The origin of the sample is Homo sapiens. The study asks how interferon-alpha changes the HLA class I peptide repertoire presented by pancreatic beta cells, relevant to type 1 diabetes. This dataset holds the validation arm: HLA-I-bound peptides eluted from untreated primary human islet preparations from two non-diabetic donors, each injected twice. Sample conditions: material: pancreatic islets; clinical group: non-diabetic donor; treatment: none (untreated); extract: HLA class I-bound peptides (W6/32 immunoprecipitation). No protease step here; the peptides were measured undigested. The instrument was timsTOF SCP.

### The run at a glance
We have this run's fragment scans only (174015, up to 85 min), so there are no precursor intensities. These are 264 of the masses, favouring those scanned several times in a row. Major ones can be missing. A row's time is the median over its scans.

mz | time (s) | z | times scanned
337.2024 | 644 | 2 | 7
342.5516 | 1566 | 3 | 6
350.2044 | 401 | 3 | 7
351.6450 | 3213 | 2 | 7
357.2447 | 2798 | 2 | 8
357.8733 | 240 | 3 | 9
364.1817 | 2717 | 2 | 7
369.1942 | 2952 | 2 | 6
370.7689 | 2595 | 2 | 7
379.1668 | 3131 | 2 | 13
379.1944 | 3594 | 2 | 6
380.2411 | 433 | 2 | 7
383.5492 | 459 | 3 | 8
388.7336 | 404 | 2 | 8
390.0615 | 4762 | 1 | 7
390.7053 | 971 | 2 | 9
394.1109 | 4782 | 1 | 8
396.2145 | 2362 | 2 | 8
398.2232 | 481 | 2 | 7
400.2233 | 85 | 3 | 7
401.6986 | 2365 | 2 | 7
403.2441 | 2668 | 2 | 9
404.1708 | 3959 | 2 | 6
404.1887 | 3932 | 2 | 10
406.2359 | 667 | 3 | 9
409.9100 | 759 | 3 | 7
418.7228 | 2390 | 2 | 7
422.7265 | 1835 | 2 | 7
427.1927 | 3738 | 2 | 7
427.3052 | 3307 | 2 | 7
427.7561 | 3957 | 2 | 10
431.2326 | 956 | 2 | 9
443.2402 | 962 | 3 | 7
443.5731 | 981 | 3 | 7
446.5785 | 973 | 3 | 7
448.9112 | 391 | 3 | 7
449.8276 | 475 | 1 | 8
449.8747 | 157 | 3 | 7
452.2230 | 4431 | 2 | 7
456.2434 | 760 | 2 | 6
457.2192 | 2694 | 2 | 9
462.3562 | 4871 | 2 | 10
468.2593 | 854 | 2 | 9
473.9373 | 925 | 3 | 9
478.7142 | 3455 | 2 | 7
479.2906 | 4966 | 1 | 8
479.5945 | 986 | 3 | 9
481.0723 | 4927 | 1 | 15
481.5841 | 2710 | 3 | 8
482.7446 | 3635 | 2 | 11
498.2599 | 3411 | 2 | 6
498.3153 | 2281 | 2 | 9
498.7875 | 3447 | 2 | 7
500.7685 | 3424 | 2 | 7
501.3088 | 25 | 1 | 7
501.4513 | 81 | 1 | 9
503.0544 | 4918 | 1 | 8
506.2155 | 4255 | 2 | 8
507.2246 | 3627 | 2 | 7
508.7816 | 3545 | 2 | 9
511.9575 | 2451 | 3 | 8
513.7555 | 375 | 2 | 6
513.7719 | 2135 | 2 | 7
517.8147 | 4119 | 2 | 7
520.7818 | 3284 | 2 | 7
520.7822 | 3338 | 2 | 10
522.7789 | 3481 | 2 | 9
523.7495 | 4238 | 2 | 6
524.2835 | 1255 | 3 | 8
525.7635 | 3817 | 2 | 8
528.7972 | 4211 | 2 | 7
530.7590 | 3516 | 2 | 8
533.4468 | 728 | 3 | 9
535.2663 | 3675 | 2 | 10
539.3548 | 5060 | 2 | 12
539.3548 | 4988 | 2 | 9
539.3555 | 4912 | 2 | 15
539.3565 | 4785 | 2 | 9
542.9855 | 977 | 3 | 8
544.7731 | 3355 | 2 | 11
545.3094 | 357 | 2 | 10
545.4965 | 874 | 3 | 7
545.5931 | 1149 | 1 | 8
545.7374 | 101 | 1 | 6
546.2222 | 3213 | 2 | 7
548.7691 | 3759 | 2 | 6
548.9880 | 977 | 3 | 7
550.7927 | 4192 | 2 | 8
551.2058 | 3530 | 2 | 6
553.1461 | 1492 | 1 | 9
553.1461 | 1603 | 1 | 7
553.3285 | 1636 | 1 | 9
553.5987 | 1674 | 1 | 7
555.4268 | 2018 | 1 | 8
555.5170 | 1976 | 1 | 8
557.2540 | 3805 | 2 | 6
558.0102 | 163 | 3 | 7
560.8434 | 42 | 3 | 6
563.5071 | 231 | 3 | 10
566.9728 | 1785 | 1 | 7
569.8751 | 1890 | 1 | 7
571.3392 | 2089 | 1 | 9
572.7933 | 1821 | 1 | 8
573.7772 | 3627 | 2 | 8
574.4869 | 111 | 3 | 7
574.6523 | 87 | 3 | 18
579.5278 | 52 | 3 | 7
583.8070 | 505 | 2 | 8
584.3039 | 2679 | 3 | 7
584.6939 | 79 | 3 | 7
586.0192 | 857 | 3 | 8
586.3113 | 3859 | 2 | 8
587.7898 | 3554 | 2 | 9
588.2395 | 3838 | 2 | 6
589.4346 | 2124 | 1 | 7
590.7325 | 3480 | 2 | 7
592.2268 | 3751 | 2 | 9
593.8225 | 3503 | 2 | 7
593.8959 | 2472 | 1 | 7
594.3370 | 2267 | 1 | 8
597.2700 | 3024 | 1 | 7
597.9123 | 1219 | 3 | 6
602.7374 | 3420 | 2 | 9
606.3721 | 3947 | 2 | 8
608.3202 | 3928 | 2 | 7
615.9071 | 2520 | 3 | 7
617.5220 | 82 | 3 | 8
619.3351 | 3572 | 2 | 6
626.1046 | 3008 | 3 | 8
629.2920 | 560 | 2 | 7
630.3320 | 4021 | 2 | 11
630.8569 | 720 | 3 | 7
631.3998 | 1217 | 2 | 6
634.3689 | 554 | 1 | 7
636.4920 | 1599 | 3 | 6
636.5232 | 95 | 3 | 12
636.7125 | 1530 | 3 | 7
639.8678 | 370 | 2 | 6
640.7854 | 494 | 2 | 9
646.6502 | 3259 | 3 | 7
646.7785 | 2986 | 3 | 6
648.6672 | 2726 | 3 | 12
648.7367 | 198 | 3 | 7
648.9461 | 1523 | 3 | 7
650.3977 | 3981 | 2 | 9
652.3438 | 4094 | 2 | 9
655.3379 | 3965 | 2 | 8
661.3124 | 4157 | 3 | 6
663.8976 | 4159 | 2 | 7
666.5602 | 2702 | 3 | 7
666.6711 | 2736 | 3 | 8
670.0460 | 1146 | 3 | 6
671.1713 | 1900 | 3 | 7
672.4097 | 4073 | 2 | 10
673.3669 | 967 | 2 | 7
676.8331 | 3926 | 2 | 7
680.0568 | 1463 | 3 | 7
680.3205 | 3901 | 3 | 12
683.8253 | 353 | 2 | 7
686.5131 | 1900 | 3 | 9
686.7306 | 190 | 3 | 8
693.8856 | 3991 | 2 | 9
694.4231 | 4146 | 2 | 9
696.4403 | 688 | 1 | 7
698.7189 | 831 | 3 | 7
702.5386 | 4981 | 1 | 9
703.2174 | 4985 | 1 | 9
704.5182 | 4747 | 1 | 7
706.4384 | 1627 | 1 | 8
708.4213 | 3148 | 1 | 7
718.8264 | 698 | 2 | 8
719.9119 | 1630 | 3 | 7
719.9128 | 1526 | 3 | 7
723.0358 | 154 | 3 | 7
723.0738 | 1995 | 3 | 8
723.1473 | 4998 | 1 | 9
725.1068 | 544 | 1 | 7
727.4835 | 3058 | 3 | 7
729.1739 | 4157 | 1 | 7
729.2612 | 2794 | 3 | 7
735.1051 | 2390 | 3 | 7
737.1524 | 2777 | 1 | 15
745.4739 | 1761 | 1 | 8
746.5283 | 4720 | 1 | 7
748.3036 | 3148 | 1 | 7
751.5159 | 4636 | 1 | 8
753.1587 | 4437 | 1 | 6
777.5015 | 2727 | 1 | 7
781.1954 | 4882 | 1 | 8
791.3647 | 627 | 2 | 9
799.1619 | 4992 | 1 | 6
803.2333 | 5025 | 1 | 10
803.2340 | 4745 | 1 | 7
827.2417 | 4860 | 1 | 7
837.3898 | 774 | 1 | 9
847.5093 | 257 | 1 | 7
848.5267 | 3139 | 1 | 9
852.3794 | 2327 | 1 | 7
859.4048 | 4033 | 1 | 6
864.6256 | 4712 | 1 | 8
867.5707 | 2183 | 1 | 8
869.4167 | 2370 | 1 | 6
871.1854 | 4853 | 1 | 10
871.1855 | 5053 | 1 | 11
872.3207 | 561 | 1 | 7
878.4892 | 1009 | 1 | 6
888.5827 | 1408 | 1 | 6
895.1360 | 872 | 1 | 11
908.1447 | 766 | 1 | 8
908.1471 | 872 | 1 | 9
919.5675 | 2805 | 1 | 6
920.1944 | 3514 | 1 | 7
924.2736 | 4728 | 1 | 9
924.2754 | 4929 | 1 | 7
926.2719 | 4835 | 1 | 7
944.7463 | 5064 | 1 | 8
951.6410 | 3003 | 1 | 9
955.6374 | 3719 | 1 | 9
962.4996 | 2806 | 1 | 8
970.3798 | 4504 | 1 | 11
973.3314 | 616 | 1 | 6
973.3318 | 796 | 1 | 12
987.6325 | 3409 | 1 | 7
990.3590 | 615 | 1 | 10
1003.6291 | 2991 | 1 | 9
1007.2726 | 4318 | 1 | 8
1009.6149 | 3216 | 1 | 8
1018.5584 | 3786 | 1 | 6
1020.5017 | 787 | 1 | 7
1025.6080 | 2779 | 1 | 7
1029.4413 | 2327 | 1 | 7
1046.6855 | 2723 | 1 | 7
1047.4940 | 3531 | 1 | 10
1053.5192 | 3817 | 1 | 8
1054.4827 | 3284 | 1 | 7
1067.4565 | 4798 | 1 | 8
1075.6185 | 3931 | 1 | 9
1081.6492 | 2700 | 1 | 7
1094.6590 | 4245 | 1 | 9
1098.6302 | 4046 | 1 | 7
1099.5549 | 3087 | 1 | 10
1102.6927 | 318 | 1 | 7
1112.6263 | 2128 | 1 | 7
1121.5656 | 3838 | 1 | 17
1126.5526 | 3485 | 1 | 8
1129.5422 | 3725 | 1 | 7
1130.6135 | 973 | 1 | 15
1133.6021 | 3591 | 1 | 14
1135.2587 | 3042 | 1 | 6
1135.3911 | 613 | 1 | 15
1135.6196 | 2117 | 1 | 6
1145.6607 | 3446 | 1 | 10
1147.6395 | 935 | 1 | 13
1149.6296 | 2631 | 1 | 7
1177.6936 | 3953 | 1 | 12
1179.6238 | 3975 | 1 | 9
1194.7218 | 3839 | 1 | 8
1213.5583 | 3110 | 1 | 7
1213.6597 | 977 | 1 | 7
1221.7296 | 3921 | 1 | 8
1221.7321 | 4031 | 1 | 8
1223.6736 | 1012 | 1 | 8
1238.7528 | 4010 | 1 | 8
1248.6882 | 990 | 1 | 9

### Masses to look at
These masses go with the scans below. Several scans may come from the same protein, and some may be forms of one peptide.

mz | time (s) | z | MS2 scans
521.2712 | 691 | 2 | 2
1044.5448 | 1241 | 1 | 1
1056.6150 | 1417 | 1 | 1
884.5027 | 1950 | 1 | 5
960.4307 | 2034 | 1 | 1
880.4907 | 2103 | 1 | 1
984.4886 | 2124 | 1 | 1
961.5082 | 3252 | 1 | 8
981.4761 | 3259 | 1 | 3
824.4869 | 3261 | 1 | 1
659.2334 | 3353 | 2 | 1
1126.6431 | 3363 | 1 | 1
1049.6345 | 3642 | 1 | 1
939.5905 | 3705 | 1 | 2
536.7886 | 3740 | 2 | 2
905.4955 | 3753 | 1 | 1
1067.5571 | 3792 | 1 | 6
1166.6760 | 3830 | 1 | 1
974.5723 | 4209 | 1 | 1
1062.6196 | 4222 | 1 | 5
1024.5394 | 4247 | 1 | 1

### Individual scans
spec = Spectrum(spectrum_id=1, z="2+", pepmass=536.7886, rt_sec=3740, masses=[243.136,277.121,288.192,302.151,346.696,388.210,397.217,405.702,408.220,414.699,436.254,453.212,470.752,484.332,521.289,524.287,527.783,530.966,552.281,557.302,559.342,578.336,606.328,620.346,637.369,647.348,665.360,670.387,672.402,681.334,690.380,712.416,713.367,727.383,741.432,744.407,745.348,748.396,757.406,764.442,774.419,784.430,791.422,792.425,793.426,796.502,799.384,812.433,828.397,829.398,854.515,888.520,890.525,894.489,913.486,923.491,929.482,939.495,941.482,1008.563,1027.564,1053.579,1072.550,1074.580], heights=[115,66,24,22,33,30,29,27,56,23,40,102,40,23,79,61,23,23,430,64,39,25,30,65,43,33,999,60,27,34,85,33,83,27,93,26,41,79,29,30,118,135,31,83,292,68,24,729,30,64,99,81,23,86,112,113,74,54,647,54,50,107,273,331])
Putative peptide: SLHDVLFEL
ID confidence: 99%
Protein: Phospholipid-transporting ATPase IH (ATP11A, P98196)
Identified fragments: y3 +FEL = 408.220; y4 +L = 521.289; y5 +V = 620.346; b4 = 453.212; b5 +V = 552.281; b6 +L = 665.360; b7 +F = 812.433; b8 +E = 941.482; y2-H2O = 243.136; b6-H2O = 647.348; b8-H2O = 923.491; a5 = 524.287; a6 = 637.369; a7 = 784.430; a8 = 913.486; p-H2O^2 = 527.783; internal FE = 277.121

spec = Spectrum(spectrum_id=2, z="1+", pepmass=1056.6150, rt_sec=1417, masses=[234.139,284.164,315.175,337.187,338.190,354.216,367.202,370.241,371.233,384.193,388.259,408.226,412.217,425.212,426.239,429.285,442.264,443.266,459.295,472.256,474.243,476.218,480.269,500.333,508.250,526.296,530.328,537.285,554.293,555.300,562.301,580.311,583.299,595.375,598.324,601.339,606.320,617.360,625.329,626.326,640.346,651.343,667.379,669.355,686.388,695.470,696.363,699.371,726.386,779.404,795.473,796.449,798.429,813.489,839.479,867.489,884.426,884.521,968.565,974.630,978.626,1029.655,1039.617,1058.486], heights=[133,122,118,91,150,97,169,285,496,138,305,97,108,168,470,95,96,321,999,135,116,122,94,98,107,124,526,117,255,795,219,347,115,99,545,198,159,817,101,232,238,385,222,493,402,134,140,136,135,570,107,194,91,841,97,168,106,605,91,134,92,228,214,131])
Putative peptide: ATAPVSAAQLK
ID confidence: 99%
Protein: APOBEC1 complementation factor (A1CF, Q9NQ94)
Identified fragments: y3 +QLK = 388.259; y4 +A = 459.295; y5 +A = 530.328; y6 +S = 617.360; y8 +PV = 813.489; y9 +A = 884.521; b7 = 598.324; b8 +A = 669.355; y3-H2O = 370.241; y8-H2O = 795.473; y8-NH3 = 796.449; y9-NH3 = 867.489; y10-NH3 = 968.565; b7-H2O = 580.311; b8-H2O = 651.343; b9-H2O = 779.404; internal PVS = 284.164; internal PVSAA = 426.239; internal PVSAAQ = 554.293

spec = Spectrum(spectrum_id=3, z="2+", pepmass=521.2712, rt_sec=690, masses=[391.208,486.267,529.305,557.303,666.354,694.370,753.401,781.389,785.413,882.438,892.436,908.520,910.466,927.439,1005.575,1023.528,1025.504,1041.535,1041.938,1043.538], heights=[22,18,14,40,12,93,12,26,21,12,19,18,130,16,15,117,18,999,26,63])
Putative peptide: RISEAHSEL
ID confidence: 95%
Protein: E3 ubiquitin-protein ligase TRIM23 (TRIM23, P36406)
Identified fragments: b4 = 486.267; b5 +A = 557.303; b6 +H = 694.370; b7 +S = 781.389; b7^2 = 391.208; b8 +E = 910.466; b8-H2O = 892.436; a5 = 529.305; a7 = 753.401; a8 = 882.438; p = 1041.535

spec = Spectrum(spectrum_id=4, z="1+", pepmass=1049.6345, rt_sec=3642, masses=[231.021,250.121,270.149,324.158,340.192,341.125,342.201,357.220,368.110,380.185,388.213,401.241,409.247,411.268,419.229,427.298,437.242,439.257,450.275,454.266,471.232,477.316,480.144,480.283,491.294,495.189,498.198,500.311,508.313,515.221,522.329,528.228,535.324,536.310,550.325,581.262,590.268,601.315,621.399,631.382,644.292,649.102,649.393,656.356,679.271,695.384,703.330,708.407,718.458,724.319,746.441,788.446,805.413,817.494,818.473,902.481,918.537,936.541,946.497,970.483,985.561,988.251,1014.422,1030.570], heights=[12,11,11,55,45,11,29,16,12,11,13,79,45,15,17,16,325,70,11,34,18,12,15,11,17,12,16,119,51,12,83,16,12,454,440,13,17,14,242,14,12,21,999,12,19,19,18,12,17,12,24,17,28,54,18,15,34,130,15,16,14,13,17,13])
Putative peptide: LPPEIVPATL
ID confidence: 99%
Protein: Small ribosomal subunit protein eS10 (RPS10, P46783) (or a close relative)
Identified fragments: y4 = 401.241; y5 +V = 500.311; y9 = 936.541; b4 = 437.242; b5 +I = 550.325; b6 +V = 649.393; b7 +P = 746.441; b8 +A = 817.494; b9 +T = 918.537; b6-H2O = 631.382; a4 = 409.247; a5 = 522.329; a6 = 621.399; a7 = 718.458; internal PAT = 270.149; internal PPE = 324.158; internal PEI = 340.192; internal EIV = 342.201; internal PEIV = 439.257; internal PPEIV = 536.310

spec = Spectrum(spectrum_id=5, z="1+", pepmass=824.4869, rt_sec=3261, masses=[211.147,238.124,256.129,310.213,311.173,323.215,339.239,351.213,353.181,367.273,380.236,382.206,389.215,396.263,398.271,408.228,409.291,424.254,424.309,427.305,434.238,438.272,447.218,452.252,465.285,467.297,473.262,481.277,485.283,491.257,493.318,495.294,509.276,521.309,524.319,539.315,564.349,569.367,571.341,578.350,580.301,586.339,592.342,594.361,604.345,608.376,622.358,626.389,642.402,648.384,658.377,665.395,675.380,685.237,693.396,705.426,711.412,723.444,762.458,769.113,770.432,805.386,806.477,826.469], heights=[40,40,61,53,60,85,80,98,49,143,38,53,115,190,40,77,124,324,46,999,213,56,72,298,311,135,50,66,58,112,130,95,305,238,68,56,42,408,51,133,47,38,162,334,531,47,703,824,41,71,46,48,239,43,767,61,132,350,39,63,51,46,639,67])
Putative peptide: TPGPVGLAL
ID confidence: 99%
Protein: E3 ubiquitin-protein ligase ZNF598 (ZNF598, Q86UK7)
Identified fragments: y6 = 569.367; y7 +G = 626.389; y8 +P = 723.444; b3 +TPG = 256.129; b4 +P = 353.181; b5 +V = 452.252; b6 +G = 509.276; b7 +L = 622.358; b8 +A = 693.396; b5-H2O = 434.238; b7-H2O = 604.345; b8-H2O = 675.380; a5 = 424.254; a6 = 481.277; a7 = 594.361; a8 = 665.395; p-H2O = 806.477; internal GPVG = 311.173; internal PGPVG = 408.228; internal PVGLA = 438.272; internal PGPVGL = 521.309

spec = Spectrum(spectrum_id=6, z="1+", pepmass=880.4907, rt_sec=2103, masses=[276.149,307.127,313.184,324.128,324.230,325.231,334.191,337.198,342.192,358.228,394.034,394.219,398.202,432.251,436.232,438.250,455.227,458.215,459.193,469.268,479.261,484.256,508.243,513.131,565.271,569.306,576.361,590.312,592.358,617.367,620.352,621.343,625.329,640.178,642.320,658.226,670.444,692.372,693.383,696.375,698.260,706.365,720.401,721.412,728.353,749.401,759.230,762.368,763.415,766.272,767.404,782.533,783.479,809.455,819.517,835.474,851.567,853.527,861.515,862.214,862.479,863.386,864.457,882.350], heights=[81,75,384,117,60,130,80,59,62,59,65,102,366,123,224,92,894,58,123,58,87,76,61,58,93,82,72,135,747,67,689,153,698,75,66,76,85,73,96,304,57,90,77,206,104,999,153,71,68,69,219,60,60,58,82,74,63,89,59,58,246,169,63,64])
Putative peptide: ALAGLGHEI
ID confidence: 99%
Protein: Protein unc-13 homolog D (UNC13D, Q70J99)
Identified fragments: y3 +HEI = 398.202; y4 +G = 455.227; y6 +GL = 625.329; y7 +A = 696.375; y8 +L = 809.455; b4 = 313.184; b7 +LGH = 620.352; b8 +E = 749.401; a7 = 592.358; p-H2O = 862.479; internal GHE = 324.128

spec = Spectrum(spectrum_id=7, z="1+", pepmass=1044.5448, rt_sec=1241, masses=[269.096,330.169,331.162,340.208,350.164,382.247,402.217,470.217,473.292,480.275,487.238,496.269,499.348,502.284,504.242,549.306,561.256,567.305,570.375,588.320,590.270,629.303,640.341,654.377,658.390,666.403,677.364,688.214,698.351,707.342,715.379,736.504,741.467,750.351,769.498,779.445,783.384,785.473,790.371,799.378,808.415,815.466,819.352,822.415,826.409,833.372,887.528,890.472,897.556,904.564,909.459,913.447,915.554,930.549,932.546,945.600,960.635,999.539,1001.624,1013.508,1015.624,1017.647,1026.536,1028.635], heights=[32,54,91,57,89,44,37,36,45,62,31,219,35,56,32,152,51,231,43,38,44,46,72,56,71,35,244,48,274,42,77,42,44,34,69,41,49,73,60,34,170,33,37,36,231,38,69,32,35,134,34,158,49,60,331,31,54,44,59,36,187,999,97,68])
Putative peptide: HVMKAMQSL
ID confidence: 99%
Protein: Small ribosomal subunit protein eS10 (RPS10, P46783) (or a close relative)
Identified fragments: y6 = 677.364; y7 +M = 808.415; b4 = 496.269; b5 +A = 567.305; b6 +M = 698.351; b7 +Q = 826.409; b8 +S = 913.447; y7-H2O = 790.371; y8-NH3 = 890.472; b5-H2O = 549.306; p-H2O = 1026.536

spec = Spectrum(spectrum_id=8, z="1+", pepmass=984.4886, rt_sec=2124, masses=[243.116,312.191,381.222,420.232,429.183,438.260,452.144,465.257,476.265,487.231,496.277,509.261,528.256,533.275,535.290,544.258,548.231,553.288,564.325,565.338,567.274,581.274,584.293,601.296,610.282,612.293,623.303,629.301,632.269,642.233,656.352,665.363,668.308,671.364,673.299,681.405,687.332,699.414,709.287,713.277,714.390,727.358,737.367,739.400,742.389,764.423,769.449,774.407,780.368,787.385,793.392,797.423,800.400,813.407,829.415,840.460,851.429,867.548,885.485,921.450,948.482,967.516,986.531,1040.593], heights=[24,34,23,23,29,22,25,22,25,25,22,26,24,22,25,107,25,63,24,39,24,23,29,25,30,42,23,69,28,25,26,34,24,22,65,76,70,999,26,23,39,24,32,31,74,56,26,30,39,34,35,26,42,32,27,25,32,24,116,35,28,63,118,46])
Putative peptide: TPIEGMLSH
ID confidence: 90%
Protein: Proliferation-associated protein 2G4 (PA2G4, Q9UQ80)
Identified fragments: y2 +SH = 243.116; y4 +ML = 487.231; y5 +G = 544.258; y6 +E = 673.299; b3 +TPI = 312.191; b6 +EGM = 629.301; b7 +L = 742.389; b8 +S = 829.415; a6 = 601.296; a7 = 714.390

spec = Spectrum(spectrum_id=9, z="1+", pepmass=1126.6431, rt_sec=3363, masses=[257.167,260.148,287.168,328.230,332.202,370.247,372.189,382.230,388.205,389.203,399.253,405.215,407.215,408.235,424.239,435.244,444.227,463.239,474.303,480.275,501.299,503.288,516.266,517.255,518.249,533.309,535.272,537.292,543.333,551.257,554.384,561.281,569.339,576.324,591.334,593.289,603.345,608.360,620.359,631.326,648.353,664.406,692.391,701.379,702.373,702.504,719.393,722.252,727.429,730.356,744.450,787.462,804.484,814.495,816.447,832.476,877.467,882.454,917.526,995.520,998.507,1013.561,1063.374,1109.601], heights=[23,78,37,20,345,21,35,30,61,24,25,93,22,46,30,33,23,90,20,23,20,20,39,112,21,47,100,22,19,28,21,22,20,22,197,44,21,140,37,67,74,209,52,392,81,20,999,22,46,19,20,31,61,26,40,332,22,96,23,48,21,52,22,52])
Putative peptide: ALFMKQIYL
ID confidence: 99%
Protein: Dynein regulatory complex protein 11 (IQCA1, Q86XH1)
Identified fragments: y5 = 664.406; b3 +ALF = 332.202; b4 +M = 463.239; b5 +K = 591.334; b6 +Q = 719.393; b7 +I = 832.476; b6-H2O = 701.379; b6-NH3 = 702.373; a4 = 435.244; a7 = 804.484; p-NH3 = 1109.601; internal MK = 260.148; internal KQI = 370.247; internal MKQ = 388.205; internal QIY = 405.215; internal FMK = 407.215; internal KQIY = 533.309; internal FMKQ = 535.272; internal MKQ iso1 = 389.203

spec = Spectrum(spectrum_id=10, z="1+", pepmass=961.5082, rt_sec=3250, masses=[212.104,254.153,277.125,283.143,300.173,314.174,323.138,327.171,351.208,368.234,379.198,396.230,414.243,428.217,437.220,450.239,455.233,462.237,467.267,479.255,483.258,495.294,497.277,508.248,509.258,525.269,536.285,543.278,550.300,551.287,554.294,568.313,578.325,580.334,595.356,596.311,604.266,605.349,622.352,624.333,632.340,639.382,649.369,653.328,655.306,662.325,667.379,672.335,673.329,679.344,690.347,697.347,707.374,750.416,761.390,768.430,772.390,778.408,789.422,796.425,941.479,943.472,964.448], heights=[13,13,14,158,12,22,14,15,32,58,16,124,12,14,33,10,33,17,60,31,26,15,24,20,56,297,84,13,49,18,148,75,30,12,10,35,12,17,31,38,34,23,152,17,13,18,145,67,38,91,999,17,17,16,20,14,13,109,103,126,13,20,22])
Putative peptide: ATVPNALEF
ID confidence: 99%
Protein: Superkiller complex protein 2 (SKIC2, Q15477)
Identified fragments: y4 = 479.255; y6 +PN = 690.347; y7 +V = 789.422; b5 = 483.258; b6 +A = 554.294; b7 +L = 667.379; b8 +E = 796.425; y6-H2O = 672.335; y6-NH3 = 673.329; y7-NH3 = 772.390; b4-H2O = 351.208; b6-H2O = 536.285; b7-H2O = 649.369; b8-H2O = 778.408; a7 = 639.382; a8 = 768.430; internal PN = 212.104; internal PNA = 283.143; internal ALE = 314.174; internal PNAL = 396.230; internal NALE = 428.217; internal PNALE = 525.269

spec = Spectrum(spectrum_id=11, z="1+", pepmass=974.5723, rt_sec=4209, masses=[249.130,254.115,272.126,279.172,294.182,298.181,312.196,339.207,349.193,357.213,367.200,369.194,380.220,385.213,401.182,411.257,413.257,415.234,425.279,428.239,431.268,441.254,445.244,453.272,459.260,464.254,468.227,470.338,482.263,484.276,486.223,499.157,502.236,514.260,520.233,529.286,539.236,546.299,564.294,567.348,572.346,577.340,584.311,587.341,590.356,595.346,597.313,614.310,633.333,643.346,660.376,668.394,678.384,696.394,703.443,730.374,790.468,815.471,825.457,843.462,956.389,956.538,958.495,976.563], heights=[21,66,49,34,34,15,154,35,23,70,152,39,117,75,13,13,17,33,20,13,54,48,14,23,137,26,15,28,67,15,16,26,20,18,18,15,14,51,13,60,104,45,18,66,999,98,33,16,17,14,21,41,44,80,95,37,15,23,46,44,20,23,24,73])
Putative peptide: SPSIPITFL
ID confidence: 99%
Protein: Importin subunit alpha-3 (KPNA4, O00629) (or a close relative)
Identified fragments: y2 +FL = 279.172; y3 +T = 380.220; y5 +PI = 590.356; y6 +I = 703.443; y7 +S = 790.468; b3 +SPS = 272.126; b4 +I = 385.213; b5 +P = 482.263; b6 +I = 595.346; b7 +T = 696.394; b8 +F = 843.462; y5-H2O = 572.346; b4-H2O = 367.200; b5-H2O = 464.254; b6-H2O = 577.340; b7-H2O = 678.384; b8-H2O = 825.457; a4 = 357.213; a6 = 567.348; a7 = 668.394; a8 = 815.471; p-H2O = 956.538; internal PIT-H2O = 294.182; internal PSI = 298.181; internal PIT = 312.196; internal SIPI = 411.257; internal IPIT = 425.279; internal PITF = 459.260

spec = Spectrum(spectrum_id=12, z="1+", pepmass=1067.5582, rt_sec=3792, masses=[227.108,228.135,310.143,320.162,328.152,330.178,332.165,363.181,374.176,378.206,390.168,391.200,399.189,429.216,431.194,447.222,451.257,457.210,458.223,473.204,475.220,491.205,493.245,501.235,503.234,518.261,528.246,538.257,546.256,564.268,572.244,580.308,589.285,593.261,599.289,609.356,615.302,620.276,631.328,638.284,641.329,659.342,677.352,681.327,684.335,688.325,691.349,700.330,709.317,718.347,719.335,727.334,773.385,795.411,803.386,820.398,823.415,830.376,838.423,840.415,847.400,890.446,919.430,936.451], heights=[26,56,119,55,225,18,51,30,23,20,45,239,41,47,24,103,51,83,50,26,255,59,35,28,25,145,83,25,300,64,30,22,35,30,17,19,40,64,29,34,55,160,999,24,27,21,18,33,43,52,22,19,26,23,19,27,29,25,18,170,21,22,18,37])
Putative peptide: NLYPETFAL
ID confidence: 99%
Protein: Cyclin-I (CCNI, Q14094)
Identified fragments: y4 = 451.257; y5 +E = 580.308; y6 +P = 677.352; y7 +Y = 840.415; b2 +NL = 228.135; b3 +Y = 391.200; b6 +PET = 718.347; b8 +FA = 936.451; y6-H2O = 659.342; b5-H2O = 599.289; b6-H2O = 700.330; b7-H2O = 847.400; b8-NH3 = 919.430; internal PE = 227.108; internal PET-H2O = 310.143; internal TFA = 320.162; internal PET = 328.152; internal YPE = 390.168; internal PETF = 475.220; internal PETFA = 546.256

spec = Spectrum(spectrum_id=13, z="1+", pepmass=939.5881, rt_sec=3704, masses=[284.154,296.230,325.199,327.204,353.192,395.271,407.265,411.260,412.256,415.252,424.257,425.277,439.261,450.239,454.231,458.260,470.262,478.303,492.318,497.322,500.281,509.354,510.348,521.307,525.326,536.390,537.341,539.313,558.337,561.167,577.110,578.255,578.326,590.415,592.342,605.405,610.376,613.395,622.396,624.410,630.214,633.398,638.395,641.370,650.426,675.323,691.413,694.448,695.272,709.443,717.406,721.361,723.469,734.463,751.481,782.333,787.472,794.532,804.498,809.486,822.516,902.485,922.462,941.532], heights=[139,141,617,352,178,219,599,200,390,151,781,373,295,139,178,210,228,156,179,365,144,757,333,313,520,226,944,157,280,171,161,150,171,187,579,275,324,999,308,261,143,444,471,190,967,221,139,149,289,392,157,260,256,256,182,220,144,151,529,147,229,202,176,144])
Putative peptide: VLNPLITAV
ID confidence: 99%
Protein: Protein FAM114A2 (FAM114A2, Q9NRY5)
Identified fragments: y6 = 613.395; b3 +VLN = 327.204; b4 +P = 424.257; b5 +L = 537.341; b6 +I = 650.426; b7 +T = 751.481; b8 +A = 822.516; b6-NH3 = 633.398; b8-H2O = 804.498; a5 = 509.354; a7 = 723.469; internal PLIT = 425.277

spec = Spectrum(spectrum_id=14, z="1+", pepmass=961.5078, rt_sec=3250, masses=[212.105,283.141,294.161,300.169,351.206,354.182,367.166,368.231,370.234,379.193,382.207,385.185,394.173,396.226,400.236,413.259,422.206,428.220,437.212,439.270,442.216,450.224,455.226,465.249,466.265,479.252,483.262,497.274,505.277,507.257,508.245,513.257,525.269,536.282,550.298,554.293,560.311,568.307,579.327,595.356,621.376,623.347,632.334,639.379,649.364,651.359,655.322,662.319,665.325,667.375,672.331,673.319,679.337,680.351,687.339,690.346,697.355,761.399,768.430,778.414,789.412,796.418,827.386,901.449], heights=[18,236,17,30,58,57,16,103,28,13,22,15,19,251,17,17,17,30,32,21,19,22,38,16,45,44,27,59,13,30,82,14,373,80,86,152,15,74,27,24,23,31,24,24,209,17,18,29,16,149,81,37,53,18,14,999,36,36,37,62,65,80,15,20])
The same precursor as scan 10 and at about the same time. Shared peaks include scan 10's b5, b6, b7, b8, y4, y6 and y7.
Putative peptide: ATVPNALEF
ID confidence: 99%
Protein: Superkiller complex protein 2 (SKIC2, Q15477)
Identified fragments: y4 = 479.252; y6 +PN = 690.346; y7 +V = 789.412; b5 = 483.262; b6 +A = 554.293; b7 +L = 667.375; b8 +E = 796.418; y6-H2O = 672.331; y6-NH3 = 673.319; b4-H2O = 351.206; b5-H2O = 465.249; b6-H2O = 536.282; b7-H2O = 649.364; b8-H2O = 778.414; a7 = 639.379; a8 = 768.430; internal PN = 212.105; internal PNA = 283.141; internal VPNA = 382.207; internal PNAL = 396.226; internal NALE = 428.220; internal PNALE = 525.269

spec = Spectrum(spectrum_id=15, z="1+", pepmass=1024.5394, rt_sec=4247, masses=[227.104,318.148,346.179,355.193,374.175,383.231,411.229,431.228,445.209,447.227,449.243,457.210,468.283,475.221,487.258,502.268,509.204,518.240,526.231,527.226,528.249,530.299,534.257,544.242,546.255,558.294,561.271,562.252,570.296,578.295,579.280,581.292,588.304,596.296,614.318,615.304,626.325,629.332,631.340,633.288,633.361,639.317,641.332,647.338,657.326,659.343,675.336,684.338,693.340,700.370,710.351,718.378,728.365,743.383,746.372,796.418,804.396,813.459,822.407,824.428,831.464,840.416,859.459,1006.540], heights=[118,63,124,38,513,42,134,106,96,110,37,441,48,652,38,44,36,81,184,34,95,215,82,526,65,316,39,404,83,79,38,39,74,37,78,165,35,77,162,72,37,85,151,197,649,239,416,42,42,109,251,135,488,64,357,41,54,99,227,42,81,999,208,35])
Putative peptide: ALPEFTSIF
ID confidence: 99%
Protein: Krueppel-like factor 5 (KLF5, Q13887)
Identified fragments: y5 = 614.318; y7 +PE = 840.416; b4 = 411.229; b5 +F = 558.294; b6 +T = 659.343; b7 +S = 746.372; b8 +I = 859.459; y4-H2O = 449.243; y7-H2O = 822.407; b6-H2O = 641.332; b7-H2O = 728.365; a4 = 383.231; a5 = 530.299; a6 = 631.340; a7 = 718.378; a8 = 831.464; p-H2O = 1006.540; internal PEF = 374.175; internal PEFT = 475.221; internal LPEF = 487.258; internal PEFTS = 562.252; internal PEFTSI = 675.336

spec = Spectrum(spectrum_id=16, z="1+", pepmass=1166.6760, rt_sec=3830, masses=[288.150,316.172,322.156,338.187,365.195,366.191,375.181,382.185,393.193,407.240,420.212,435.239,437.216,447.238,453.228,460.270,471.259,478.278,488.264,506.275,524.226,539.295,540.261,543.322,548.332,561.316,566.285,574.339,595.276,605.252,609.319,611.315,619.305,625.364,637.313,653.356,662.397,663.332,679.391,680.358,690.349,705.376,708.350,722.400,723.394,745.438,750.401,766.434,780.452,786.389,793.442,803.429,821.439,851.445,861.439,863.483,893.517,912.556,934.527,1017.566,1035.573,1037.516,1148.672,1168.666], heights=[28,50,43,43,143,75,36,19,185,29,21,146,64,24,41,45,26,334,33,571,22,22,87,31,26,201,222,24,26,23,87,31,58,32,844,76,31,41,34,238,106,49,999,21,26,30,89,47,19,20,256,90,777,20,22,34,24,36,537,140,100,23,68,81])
Putative peptide: APSHLMALLTL
ID confidence: 99%
Protein: Actin-related protein 10 (ACTR10, Q9NZ32)
Identified fragments: b4 = 393.193; b5 +L = 506.275; b6 +M = 637.313; b7 +A = 708.350; b8 +L = 821.439; b9 +L = 934.527; b10 +T = 1035.573; y8-H2O = 893.517; b5-H2O = 488.264; b6-H2O = 619.305; b7-H2O = 690.349; b8-H2O = 803.429; b10-H2O = 1017.566; a4 = 365.195; a5 = 478.278; a6 = 609.319; a7 = 680.358; a8 = 793.442; p-H2O = 1148.672; internal LMA = 316.172; internal PSH = 322.156; internal SHL = 338.187; internal PSHL = 435.239; internal HLMA = 453.228; internal PSHLM = 566.285

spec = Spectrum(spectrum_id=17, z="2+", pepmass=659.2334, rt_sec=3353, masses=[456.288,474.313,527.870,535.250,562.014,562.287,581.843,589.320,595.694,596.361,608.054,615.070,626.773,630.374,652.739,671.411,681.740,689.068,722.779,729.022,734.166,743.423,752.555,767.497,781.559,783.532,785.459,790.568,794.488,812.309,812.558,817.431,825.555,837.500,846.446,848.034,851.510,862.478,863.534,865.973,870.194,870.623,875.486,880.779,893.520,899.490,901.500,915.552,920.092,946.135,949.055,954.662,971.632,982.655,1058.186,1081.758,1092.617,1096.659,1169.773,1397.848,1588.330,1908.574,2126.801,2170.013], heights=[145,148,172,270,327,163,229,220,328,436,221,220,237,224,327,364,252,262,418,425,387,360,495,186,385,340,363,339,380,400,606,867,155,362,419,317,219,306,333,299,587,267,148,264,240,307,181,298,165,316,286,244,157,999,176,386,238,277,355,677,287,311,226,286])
Putative peptide: unknown

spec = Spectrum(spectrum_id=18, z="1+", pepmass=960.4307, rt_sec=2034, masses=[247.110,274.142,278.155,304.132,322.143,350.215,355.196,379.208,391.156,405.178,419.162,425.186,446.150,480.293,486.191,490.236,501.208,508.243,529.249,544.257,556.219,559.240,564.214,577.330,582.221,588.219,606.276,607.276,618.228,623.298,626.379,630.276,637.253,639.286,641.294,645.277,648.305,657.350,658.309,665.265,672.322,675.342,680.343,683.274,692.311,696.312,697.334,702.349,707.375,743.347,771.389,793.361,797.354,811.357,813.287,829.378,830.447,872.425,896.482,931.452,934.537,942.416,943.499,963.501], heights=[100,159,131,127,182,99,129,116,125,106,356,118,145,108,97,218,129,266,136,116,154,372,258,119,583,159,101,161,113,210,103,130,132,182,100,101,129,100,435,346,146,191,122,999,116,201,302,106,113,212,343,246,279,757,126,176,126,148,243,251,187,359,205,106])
Putative peptide: YTGMETKM
ID confidence: 99%
Protein: Phospholipid-transporting ATPase IH (ATP11A, P98196) (or a close relative)
Identified fragments: y2 +KM = 278.155; y3 +T = 379.208; y4 +E = 508.243; y5 +M = 639.286; y6 +G = 696.312; y7 +T = 797.354; b3 +YTG = 322.143; b5 +ME = 582.221; b6 +T = 683.274; b7 +K = 811.357; y4-H2O = 490.236; b5-H2O = 564.214; b6-H2O = 665.265; b7-H2O = 793.361; p-H2O = 942.416; internal TGME = 419.162

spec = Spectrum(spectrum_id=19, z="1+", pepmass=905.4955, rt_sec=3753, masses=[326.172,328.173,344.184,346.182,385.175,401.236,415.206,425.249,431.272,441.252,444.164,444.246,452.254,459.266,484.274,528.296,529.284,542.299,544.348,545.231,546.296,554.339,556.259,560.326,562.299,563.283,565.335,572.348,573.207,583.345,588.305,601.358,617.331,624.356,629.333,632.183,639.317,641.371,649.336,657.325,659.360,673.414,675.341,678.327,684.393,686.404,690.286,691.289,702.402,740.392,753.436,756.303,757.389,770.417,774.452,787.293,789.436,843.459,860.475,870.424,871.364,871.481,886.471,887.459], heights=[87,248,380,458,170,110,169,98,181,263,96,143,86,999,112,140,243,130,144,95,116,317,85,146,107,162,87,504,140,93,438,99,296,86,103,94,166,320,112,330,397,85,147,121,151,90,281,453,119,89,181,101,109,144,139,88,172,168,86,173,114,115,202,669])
Putative peptide: MTILLSEV
ID confidence: 90%
Protein: E3 ubiquitin-protein ligase TRIM23 (TRIM23, P36406)
Identified fragments: y5 = 560.326; y6 +I = 673.414; y7 +T = 774.452; b3 +MTI = 346.182; b4 +L = 459.266; b5 +L = 572.348; b6 +S = 659.360; y5-H2O = 542.299; b4-H2O = 441.252; b5-H2O = 554.339; b6-H2O = 641.371; b7-H2O = 770.417; a4 = 431.272; a5 = 544.348; p-H2O = 887.459

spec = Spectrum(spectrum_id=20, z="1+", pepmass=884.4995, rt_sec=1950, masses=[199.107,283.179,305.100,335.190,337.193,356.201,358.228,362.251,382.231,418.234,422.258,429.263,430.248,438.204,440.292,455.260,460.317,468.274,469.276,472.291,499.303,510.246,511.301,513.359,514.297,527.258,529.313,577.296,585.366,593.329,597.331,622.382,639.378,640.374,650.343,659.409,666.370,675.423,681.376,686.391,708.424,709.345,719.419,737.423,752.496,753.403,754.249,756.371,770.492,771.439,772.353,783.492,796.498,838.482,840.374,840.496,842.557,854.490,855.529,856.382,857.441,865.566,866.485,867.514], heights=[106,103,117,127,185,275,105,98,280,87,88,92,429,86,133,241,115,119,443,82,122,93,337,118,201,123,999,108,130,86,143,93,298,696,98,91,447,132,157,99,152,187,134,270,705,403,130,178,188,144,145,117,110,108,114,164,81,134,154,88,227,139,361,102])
Putative peptide: FPGKVHSL
ID confidence: 99%
Protein: tRNA (34-2'-O)-methyltransferase regulator WDR6 (WDR6, Q9NNW5)
Identified fragments: y4 = 455.260; y6 +GK = 640.374; y7 +P = 737.423; b4 = 430.248; b5 +V = 529.313; b6 +H = 666.370; b7 +S = 753.403; y7-H2O = 719.419; b5-H2O = 511.301; p-H2O = 866.485; internal PGK = 283.179

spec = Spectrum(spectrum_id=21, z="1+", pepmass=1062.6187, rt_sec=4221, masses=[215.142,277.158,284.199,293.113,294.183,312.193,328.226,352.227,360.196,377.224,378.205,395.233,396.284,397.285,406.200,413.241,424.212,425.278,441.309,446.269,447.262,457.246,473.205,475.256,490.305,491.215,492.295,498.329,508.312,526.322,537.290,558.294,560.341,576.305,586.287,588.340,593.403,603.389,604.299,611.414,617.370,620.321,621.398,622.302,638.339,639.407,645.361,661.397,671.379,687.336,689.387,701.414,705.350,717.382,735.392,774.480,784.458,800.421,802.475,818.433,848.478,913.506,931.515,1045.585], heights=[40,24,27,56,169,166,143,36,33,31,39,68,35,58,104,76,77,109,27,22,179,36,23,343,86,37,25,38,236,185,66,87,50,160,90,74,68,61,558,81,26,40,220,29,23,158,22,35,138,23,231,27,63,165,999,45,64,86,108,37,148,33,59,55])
Putative peptide: TLLPTLYEI
ID confidence: 99%
Protein: E3 ubiquitin-protein ligase RNF180 (RNF180, Q86T96)
Identified fragments: y3 +YEI = 424.212; y4 +L = 537.290; y5 +T = 638.339; y6 +P = 735.392; y7 +L = 848.478; b2 +TL = 215.142; b3 +L = 328.226; b4 +P = 425.278; b5 +T = 526.322; b6 +L = 639.407; b7 +Y = 802.475; b8 +E = 931.515; y3-H2O = 406.200; y5-H2O = 620.321; y6-H2O = 717.382; b5-H2O = 508.312; b6-H2O = 621.398; b7-H2O = 784.458; b8-H2O = 913.506; a4 = 397.285; a5 = 498.329; a6 = 611.414; a7 = 774.480; p-NH3 = 1045.585; internal LY = 277.158; internal YE = 293.113; internal LPT-H2O = 294.183; internal LPT = 312.193; internal TLY-H2O = 360.196; internal TLY = 378.205; internal PTLY = 475.256; internal PTLYE = 604.299

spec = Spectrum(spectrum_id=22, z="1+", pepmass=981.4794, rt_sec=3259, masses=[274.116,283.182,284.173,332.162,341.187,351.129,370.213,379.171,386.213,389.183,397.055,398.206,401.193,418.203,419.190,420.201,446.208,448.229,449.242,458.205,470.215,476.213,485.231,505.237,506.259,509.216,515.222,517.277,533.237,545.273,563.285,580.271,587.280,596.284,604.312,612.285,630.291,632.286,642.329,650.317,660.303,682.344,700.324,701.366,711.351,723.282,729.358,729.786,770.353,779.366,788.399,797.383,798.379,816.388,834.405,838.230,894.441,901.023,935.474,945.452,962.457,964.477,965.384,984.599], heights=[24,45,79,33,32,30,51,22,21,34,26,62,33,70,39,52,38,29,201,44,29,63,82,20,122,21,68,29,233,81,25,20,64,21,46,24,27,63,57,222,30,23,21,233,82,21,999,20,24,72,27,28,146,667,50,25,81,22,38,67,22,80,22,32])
Putative peptide: SPFSGGPVSF
ID confidence: 99%
Protein: POU domain, class 5, transcription factor 1 (POU5F1, Q01860) (or a close relative)
Identified fragments: y4 = 449.242; y5 +G = 506.259; y6 +G = 563.285; y7 +S = 650.317; y8 +F = 797.383; y9 +P = 894.441; b3 +SPF = 332.162; b4 +S = 419.190; b5 +G = 476.213; b6 +G = 533.237; b7 +P = 630.291; b8 +V = 729.358; b9 +S = 816.388; y6-H2O = 545.273; y8-H2O = 779.366; b5-H2O = 458.205; b6-H2O = 515.222; b7-H2O = 612.285; b8-H2O = 711.351; b9-H2O = 798.379; a6 = 505.237; a8 = 701.366; a9 = 788.399; internal GPVS = 341.187; internal PFSG = 389.183; internal PFSGG = 446.208

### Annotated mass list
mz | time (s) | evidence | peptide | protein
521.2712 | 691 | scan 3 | RISEAHSEL | TRIM23
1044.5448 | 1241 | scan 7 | HVMKAMQSL | RPS10 (or a close relative)
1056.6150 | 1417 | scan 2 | ATAPVSAAQLK | A1CF
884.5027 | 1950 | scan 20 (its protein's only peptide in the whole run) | FPGKVHSL | WDR6 (rests on one peptide)
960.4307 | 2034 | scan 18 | YTGMETKM | ATP11A (or a close relative)
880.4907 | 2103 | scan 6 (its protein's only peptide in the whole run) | ALAGLGHEI | UNC13D (rests on one peptide)
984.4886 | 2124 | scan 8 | TPIEGMLSH | PA2G4
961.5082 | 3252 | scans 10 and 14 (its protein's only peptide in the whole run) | ATVPNALEF | SKIC2 (rests on one peptide)
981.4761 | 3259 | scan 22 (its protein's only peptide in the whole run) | SPFSGGPVSF | POU5F1 (or a close relative) (rests on one peptide)
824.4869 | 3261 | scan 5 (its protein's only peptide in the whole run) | TPGPVGLAL | ZNF598 (rests on one peptide)
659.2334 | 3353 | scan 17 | unassigned | -
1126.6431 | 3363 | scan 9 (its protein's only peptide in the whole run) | ALFMKQIYL | IQCA1 (rests on one peptide)
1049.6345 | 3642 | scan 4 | LPPEIVPATL | RPS10 (or a close relative)
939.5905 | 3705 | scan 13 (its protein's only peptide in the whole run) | VLNPLITAV | FAM114A2 (rests on one peptide)
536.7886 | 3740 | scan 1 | SLHDVLFEL | ATP11A
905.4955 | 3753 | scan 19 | MTILLSEV | TRIM23
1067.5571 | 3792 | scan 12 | NLYPETFAL | CCNI
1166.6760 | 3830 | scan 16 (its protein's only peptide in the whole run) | APSHLMALLTL | ACTR10 (rests on one peptide)
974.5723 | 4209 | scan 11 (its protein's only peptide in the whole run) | SPSIPITFL | KPNA4 (or a close relative) (rests on one peptide)
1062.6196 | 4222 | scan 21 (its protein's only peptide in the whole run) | TLLPTLYEI | RNF180 (rests on one peptide)
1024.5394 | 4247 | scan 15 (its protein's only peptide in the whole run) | ALPEFTSIF | KLF5 (rests on one peptide)

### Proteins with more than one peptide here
- Scans 1 and 18: 2 peptides of Phospholipid-transporting ATPase IH (ATP11A, P98196). These scans cover residues 268-275 and 722-730 of its 1134 residues. 1 of the peptides could also come from a close relative.
- Scans 3 and 19: 2 peptides of E3 ubiquitin-protein ligase TRIM23 (TRIM23, P36406). These scans cover residues 328-335 and 486-494 of its 574 residues.
- Scans 4 and 7: 2 peptides of Small ribosomal subunit protein eS10 (RPS10, P46783). These scans cover residues 44-52 and 85-94 of its 165 residues. Each could also come from a close relative.